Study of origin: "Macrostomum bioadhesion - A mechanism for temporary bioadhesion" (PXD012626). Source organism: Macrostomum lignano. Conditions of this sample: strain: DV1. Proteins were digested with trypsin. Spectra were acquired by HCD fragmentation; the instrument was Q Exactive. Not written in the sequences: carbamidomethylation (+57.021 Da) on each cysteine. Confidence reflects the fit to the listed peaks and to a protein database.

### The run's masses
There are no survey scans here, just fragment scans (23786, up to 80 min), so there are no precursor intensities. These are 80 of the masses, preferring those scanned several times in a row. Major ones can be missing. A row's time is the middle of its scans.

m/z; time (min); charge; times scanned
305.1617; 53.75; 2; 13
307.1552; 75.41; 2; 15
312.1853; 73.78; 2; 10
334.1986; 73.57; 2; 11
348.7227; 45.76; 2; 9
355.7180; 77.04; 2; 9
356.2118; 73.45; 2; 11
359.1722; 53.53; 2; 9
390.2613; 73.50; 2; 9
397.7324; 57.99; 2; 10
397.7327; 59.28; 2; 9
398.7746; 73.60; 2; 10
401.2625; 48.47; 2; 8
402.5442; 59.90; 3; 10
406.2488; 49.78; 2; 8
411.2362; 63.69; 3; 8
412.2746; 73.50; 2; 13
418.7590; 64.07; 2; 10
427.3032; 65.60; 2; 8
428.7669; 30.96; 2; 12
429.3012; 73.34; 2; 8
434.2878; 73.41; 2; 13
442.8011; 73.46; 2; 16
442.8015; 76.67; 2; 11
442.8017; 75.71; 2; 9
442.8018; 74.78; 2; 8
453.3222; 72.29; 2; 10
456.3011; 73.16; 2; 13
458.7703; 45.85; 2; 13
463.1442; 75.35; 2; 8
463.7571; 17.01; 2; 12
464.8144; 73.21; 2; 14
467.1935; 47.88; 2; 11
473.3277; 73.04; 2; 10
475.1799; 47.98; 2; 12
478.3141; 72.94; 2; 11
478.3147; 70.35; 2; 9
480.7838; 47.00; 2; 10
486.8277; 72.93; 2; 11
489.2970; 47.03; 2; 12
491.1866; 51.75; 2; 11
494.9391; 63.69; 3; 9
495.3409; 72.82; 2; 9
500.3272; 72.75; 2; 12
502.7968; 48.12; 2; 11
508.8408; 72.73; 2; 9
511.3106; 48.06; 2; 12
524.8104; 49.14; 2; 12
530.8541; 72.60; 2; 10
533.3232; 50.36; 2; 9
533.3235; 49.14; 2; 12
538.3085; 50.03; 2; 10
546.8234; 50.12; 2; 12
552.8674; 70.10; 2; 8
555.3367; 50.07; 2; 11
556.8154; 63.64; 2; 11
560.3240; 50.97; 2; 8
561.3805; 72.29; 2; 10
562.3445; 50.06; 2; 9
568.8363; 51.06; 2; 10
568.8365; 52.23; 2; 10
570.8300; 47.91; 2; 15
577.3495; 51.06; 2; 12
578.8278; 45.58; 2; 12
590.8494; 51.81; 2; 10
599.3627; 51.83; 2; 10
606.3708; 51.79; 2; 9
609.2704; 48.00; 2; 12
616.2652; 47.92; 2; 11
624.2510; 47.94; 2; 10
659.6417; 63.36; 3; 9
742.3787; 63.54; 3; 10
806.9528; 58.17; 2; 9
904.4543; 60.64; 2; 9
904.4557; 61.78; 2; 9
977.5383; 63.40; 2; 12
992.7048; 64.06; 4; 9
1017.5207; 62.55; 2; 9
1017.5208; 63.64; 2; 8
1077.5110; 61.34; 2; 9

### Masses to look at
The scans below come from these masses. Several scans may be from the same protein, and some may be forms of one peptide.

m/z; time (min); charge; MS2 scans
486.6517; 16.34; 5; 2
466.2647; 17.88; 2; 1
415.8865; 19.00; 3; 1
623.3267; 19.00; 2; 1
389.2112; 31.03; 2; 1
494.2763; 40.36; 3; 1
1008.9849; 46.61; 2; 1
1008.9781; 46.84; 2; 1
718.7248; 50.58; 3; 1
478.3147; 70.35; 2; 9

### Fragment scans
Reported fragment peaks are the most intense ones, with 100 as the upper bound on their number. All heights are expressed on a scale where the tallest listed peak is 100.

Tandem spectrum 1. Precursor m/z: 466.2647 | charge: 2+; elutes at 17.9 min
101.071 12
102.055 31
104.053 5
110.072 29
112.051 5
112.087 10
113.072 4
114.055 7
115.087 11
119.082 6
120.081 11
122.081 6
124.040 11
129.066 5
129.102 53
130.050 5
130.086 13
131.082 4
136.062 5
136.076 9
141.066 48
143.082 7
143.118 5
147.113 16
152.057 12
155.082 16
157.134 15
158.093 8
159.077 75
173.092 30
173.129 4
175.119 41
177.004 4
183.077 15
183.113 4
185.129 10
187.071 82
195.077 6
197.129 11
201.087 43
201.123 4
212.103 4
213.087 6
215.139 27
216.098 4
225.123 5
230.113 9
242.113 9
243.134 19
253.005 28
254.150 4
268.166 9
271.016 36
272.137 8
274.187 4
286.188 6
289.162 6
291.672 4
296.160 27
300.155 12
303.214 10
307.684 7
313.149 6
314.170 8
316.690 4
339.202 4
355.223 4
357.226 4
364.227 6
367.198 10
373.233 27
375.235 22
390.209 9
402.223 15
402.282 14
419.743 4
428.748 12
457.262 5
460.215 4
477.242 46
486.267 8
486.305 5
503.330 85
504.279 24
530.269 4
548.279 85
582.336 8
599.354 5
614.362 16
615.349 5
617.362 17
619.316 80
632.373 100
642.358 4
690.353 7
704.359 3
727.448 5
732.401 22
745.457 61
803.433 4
Plausible peptides: unknown
Part of the spectrum fits: EALAASTNR (2+), giving 175.119 y1, 201.087 b2, 289.162 y2, 314.170 b3, 390.209 y3, 477.242 y4, 548.279 y5, 619.316 y6, 732.401 y7, 803.433 y8

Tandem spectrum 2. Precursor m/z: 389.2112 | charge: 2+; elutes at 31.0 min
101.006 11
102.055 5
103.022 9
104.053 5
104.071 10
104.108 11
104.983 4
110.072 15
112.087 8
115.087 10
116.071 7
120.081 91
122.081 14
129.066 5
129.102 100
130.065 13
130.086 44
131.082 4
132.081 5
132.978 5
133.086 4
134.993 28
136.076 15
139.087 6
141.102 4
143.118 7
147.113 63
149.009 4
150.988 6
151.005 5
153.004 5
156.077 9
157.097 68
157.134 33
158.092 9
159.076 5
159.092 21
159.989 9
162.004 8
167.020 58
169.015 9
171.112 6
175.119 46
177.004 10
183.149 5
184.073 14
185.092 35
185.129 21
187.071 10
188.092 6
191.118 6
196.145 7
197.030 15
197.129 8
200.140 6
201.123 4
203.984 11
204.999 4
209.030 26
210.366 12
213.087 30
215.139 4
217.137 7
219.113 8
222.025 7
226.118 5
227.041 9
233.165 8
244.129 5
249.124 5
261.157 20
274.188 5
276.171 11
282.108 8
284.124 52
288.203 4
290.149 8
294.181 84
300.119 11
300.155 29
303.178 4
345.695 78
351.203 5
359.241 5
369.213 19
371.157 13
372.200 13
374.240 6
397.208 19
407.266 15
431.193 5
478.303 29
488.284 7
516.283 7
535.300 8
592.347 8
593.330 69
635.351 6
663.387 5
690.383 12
Plausible peptides: {"SPDAIFK": 0.99}
Source protein: Succinate-CoA ligase subunit beta (BOX15_Mlig015029g4, A0A267G019)
Peak identities: 120.081 Imm-F, 129.102 y1-H2O, 130.086 y1-NH3, 147.113 y1, 157.097 a2, 185.092 b2, 276.171 y2-H2O, 282.108 b3-H2O, 284.124 internal PDA, 294.181 y2, 300.119 b3, 300.155 internal DAI, 345.695 y6++, 371.157 b4, 397.208 internal PDAI, 407.266 y3, 478.303 y4, 593.330 y5, 690.383 y6

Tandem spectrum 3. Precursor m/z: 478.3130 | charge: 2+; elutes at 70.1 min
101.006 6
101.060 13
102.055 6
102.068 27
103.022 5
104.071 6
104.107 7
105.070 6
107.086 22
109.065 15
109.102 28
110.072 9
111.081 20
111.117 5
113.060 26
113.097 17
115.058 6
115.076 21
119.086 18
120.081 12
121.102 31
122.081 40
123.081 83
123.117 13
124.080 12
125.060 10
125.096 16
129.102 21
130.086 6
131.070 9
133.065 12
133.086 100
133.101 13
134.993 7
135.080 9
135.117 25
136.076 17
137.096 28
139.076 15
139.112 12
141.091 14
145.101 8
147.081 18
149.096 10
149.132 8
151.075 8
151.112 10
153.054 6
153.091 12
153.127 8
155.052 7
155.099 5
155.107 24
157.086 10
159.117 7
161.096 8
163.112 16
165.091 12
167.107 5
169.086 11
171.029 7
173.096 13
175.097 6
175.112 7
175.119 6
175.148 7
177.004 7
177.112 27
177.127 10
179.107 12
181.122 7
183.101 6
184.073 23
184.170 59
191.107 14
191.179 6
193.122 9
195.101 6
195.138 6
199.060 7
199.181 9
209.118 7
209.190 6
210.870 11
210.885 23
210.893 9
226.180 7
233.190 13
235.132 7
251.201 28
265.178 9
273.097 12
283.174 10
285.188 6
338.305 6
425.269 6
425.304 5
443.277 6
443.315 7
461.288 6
Plausible peptides: not identified

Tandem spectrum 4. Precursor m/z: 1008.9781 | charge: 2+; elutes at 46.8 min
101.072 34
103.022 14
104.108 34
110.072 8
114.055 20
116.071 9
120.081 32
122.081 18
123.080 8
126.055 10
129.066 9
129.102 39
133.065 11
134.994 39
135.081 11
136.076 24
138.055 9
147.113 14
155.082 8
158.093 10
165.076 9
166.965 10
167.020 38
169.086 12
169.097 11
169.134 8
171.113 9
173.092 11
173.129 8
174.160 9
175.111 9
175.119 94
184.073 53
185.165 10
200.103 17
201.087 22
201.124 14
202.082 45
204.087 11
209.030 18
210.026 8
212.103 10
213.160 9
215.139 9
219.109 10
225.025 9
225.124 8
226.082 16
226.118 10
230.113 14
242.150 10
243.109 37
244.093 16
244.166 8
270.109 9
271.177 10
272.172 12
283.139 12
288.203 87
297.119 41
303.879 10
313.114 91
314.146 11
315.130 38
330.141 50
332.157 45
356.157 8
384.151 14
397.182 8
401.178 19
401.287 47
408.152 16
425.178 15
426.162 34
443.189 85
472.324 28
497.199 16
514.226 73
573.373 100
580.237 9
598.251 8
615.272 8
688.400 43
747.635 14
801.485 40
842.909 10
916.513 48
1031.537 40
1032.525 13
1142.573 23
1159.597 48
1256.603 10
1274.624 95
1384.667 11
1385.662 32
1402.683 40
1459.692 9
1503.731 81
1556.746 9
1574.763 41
Plausible peptides: {"(ac)-ASNQATQDQDDLDTAILR": 0.99}
Source protein: vesicle-fusing ATPase (BOX15_Mlig012364g1, A0A267GA35)
Peak identities: 101.072 Imm-Q, 114.055 b1, 158.093 y1-NH3, 173.092 a2, 175.119 y1, 184.073 internal SN-H2O, 200.103 internal QA, 201.087 b2, 202.082 internal SN, 212.103 internal TQ-H2O, 230.113 internal TQ, 243.109 internal NQ, 244.093 internal QD, 271.177 y2-NH3, 288.203 y2, 297.119 b3-H2O, 314.146 internal NQA, 315.130 b3, 330.141 internal SNQ, 401.178 internal SNQA, 401.287 y3, 425.178 b4-H2O, 426.162 b4-NH3, 443.189 b4, 472.324 y4, 497.199 b5-NH3, 514.226 b5, 573.373 y5, 598.251 b6-NH3, 615.272 b6, 688.400 y6, 801.485 y7, 842.909 y15-H2O++, 916.513 y8, 1031.537 y9, 1142.573 y10-NH3, 1159.597 y10, 1256.603 y11-H2O, 1274.624 y11, 1384.667 y12-H2O, 1385.662 y12-NH3, 1402.683 y12, 1503.731 y13, 1556.746 y14-H2O, 1574.763 y14

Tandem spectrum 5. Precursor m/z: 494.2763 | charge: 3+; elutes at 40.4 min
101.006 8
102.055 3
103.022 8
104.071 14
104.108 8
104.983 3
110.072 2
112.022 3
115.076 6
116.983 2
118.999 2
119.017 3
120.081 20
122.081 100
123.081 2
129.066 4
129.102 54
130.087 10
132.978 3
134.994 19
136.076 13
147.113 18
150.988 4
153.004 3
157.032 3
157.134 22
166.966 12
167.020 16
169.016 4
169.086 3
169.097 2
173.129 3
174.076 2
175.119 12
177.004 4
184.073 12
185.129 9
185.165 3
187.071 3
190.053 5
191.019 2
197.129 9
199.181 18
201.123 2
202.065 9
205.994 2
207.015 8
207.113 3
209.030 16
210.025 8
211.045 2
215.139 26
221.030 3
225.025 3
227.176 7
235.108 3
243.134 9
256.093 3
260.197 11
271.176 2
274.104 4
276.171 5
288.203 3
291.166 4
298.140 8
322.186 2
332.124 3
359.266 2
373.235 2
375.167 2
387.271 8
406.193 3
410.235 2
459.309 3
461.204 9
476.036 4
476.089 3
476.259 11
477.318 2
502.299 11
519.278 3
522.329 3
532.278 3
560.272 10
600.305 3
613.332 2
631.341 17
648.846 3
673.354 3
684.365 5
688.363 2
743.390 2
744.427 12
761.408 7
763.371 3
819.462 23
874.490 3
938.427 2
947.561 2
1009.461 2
Plausible peptides: {"LADSFKPAEYVIK": 0.99}
Source protein: Succinate-CoA ligase subunit beta (BOX15_Mlig015029g4, A0A267G019)
Peak identities: 102.055 Imm-E, 120.081 Imm-F, 129.102 y1-H2O, 130.087 y1-NH3, 136.076 Imm-Y, 147.113 y1, 157.134 a2, 185.129 b2, 260.197 y2, 359.266 y3, 410.235 y7++, 522.329 y4, 648.846 y11++, 684.365 y12++, 819.462 y7, 947.561 y8

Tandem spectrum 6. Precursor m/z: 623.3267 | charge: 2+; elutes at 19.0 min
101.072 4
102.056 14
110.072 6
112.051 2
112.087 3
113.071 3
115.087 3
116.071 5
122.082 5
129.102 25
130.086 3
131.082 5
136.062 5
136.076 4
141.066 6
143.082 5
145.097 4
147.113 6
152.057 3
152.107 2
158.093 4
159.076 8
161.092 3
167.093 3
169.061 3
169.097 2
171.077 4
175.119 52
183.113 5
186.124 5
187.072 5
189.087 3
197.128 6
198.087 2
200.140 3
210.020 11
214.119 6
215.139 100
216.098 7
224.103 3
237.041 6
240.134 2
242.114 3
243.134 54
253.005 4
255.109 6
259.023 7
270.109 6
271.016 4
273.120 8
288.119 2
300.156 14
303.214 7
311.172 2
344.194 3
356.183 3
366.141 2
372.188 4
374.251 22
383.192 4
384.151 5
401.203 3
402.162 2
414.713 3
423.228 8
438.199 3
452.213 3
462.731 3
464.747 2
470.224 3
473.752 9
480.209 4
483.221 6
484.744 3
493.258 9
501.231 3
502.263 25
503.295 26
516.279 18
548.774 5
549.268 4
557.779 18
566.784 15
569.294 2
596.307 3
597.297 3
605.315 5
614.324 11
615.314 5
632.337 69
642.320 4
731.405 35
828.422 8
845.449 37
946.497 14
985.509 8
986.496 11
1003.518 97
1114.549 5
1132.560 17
Plausible peptides: {"LEGTNVEEAKR": 0.99}
Source protein: Succinate-CoA ligase subunit beta (BOX15_Mlig015029g4, A0A267G019)
Peak identities: 102.056 Imm-E, 112.087 Imm-R-NH3, 131.082 internal GT-CO, 141.066 internal GT-H2O, 158.093 y1-NH3, 159.076 internal GT, 169.061 internal EG-H2O, 175.119 y1, 186.124 internal NV-CO, 187.072 internal EG, 198.087 internal TN-H2O, 200.140 internal AK, 214.119 internal NV, 215.139 a2, 216.098 internal TN, 243.134 b2, 255.109 internal GTN-H2O, 270.109 internal EGT-H2O, 273.120 internal GTN, 288.119 internal EGT, 300.156 b3, 303.214 y2, 372.188 internal GTNV, 374.251 y3, 383.192 b4-H2O, 401.203 b4, 402.162 internal EGTN, 414.713 y7-NH3++, 423.228 y7++, 464.747 y8-H2O++, 473.752 y8++, 493.258 y9-H2O++, 502.263 y9++, 503.295 y4, 557.779 y10-H2O++, 566.784 y10++, 596.307 b6-H2O, 615.314 y5-NH3, 632.337 y5, 731.405 y6, 828.422 y7-NH3, 845.449 y7, 946.497 y8, 985.509 y9-H2O, 986.496 y9-NH3, 1003.518 y9, 1114.549 y10-H2O, 1132.560 y10

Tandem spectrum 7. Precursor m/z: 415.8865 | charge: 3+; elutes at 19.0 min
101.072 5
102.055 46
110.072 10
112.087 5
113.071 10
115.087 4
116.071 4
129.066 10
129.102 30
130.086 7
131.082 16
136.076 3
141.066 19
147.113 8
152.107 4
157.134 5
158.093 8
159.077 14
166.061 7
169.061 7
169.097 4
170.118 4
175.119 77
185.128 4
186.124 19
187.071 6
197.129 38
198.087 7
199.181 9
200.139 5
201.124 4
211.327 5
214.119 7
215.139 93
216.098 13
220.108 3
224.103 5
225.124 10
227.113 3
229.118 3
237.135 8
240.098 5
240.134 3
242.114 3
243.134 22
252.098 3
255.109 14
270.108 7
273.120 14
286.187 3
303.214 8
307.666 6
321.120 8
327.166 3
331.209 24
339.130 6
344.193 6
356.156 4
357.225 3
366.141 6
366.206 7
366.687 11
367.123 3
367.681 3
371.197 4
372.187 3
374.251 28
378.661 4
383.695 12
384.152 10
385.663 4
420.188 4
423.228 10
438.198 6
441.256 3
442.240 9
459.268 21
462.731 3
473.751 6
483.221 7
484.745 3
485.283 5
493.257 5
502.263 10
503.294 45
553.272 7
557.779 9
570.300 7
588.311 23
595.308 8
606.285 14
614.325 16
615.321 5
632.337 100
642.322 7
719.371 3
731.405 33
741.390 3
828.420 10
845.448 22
Same neutral mass as scan 6, in a different charge state and at about the same time. The peaks in common include that scan's y3, y4, y5, y6, y7, y7++, y8++ and y9++.
Plausible peptides: {"LEGTNVEEAKR": 0.99}
Source protein: Succinate-CoA ligase subunit beta (BOX15_Mlig015029g4, A0A267G019)
Peak identities: 102.055 Imm-E, 112.087 Imm-R-NH3, 131.082 internal GT-CO, 141.066 internal GT-H2O, 158.093 y1-NH3, 159.077 internal GT, 169.061 internal EG-H2O, 175.119 y1, 186.124 internal NV-CO, 187.071 internal EG, 198.087 internal TN-H2O, 200.139 internal AK, 201.124 internal VE-CO, 214.119 internal NV, 215.139 a2, 216.098 internal TN, 225.124 b2-H2O, 229.118 internal VE, 243.134 b2, 255.109 internal GTN-H2O, 273.120 internal GTN, 286.187 y2-NH3, 303.214 y2, 307.666 y5-H2O++, 357.225 y3-NH3, 366.206 y6++, 372.187 internal GTNV, 374.251 y3, 423.228 y7++, 473.751 y8++, 485.283 y4-H2O, 493.257 y9-H2O++, 502.263 y9++, 503.294 y4, 557.779 y10-H2O++, 632.337 y5, 731.405 y6, 828.420 y7-NH3, 845.448 y7

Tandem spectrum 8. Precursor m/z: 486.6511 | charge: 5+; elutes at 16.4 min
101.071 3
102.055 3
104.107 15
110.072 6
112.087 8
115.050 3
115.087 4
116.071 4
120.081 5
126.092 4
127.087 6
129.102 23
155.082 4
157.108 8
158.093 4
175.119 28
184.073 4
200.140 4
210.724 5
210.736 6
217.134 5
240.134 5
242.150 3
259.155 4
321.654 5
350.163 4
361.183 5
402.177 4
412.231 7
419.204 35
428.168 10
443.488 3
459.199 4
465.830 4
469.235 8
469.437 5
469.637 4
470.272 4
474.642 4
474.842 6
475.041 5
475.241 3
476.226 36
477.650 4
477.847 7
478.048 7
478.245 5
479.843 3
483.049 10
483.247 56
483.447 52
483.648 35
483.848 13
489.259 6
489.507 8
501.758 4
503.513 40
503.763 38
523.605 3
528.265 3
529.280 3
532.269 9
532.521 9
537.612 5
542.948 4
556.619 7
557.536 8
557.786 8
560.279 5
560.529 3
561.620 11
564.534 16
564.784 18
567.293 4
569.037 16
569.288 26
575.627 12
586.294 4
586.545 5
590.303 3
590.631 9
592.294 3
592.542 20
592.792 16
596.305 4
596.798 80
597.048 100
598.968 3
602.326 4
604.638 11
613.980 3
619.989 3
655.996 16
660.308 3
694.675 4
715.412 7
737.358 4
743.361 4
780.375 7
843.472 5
Plausible peptides: none found

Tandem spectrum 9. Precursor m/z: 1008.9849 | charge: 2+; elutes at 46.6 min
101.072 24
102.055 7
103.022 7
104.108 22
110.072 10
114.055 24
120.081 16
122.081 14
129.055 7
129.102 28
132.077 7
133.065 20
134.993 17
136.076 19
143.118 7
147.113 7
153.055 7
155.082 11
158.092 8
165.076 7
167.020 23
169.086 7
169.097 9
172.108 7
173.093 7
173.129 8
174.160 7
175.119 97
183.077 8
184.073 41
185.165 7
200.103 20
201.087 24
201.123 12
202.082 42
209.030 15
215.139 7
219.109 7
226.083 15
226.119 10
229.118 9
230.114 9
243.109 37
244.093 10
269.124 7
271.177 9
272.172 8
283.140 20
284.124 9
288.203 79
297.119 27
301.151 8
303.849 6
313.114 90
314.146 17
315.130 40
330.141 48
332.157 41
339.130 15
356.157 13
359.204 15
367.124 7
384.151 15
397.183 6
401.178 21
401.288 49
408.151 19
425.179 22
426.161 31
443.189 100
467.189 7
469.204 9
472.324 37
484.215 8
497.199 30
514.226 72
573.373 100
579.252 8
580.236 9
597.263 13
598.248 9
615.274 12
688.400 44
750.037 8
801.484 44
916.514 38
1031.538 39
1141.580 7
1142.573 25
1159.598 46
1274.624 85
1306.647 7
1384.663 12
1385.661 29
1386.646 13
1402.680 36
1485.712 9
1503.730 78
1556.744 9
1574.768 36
The same precursor as scan 4 and at about the same time. Shared peaks include that scan's y7, y8, y9, y10, y11, y12, y13 and y14.
Plausible peptides: {"(ac)-ASNQATQDQDDLDTAILR": 0.90}
Source protein: vesicle-fusing ATPase (BOX15_Mlig012364g1, A0A267GA35)
Peak identities: 101.072 Imm-Q, 114.055 b1, 158.092 y1-NH3, 172.108 internal QA-CO, 173.093 a2, 175.119 y1, 183.077 b2-H2O, 184.073 internal SN-H2O, 200.103 internal QA, 201.087 b2, 201.123 internal DL-CO, 202.082 internal SN, 229.118 internal DL, 230.114 internal TQ, 243.109 internal NQ, 244.093 internal QD, 271.177 y2-NH3, 283.140 internal QAT-H2O, 288.203 y2, 297.119 b3-H2O, 301.151 internal QAT, 314.146 internal NQA, 315.130 b3, 330.141 internal SNQ, 401.178 internal SNQA, 401.288 y3, 425.179 b4-H2O, 426.161 b4-NH3, 443.189 b4, 472.324 y4, 497.199 b5-NH3, 514.226 b5, 573.373 y5, 597.263 b6-H2O, 598.248 b6-NH3, 615.274 b6, 688.400 y6, 801.484 y7, 916.514 y8, 1031.538 y9, 1141.580 y10-H2O, 1142.573 y10-NH3, 1159.598 y10, 1274.624 y11, 1384.663 y12-H2O, 1385.661 y12-NH3, 1402.680 y12, 1485.712 y13-H2O, 1503.730 y13, 1556.744 y14-H2O, 1574.768 y14

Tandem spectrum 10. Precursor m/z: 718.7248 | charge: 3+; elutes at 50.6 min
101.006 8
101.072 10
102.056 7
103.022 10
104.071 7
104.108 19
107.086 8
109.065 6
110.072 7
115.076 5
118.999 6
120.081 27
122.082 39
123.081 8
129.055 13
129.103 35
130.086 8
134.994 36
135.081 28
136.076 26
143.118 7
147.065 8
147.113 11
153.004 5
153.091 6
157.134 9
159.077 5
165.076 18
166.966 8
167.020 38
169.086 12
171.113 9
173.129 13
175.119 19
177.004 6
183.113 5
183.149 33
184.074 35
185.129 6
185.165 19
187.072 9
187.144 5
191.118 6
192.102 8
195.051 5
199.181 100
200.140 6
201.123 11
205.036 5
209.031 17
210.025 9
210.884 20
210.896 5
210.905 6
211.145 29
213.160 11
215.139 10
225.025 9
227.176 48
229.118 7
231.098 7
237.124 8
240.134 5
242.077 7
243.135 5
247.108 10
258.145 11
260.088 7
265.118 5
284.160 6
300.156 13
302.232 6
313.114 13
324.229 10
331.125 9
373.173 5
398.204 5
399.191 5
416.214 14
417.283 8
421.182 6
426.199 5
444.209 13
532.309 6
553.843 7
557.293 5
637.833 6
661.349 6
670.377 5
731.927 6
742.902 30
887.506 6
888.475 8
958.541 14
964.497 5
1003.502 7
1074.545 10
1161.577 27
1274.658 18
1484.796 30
Plausible peptides: {"LLADSGLPILSADNLEDAAKK": 0.99}
Source protein: Succinate-CoA ligase subunit beta (BOX15_Mlig015029g4, A0A267G019)
Peak identities: 102.056 Imm-E, 129.103 y1-H2O, 130.086 y1-NH3, 147.113 y1, 199.181 a2, 227.176 b2, 242.077 internal DSG-H2O, 258.145 y5-NH3++, 260.088 internal DSG, 300.156 internal LAD, 324.229 internal LPI, 331.125 internal ADSG, 373.173 internal DSGL, 417.283 y4, 532.309 y5, 557.293 b6, 637.833 y12++, 661.349 y6, 670.377 b7, 742.902 y14++, 888.475 y8, 964.497 y19++, 1003.502 y9, 1074.545 y10, 1161.577 y11, 1274.658 y12, 1484.796 y14

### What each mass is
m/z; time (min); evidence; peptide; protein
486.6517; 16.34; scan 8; unknown; -
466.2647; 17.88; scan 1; unknown; -
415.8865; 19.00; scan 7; LEGTNVEEAKR; Succinate-CoA ligase subunit beta (A0A267G019)
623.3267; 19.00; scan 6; LEGTNVEEAKR; Succinate-CoA ligase subunit beta (A0A267G019)
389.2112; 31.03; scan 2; SPDAIFK; Succinate-CoA ligase subunit beta (A0A267G019)
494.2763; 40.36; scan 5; LADSFKPAEYVIK; Succinate-CoA ligase subunit beta (A0A267G019)
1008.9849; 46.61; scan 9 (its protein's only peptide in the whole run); (ac)-ASNQATQDQDDLDTAILR; vesicle-fusing ATPase (A0A267GA35) (rests on one peptide)
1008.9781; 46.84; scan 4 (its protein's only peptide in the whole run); (ac)-ASNQATQDQDDLDTAILR; vesicle-fusing ATPase (A0A267GA35) (rests on one peptide)
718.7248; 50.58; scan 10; LLADSGLPILSADNLEDAAKK; Succinate-CoA ligase subunit beta (A0A267G019)
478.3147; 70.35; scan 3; probably a PEG-type polymer or detergent, in a series with steps of C2H4O; -

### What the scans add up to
- Scans 2, 5, 6, 7 and 10: 4 peptides of Succinate-CoA ligase subunit beta (BOX15_Mlig015029g4, A0A267G019). These scans cover residues 69-81, 182-188 and 391-422 of its 428 residues.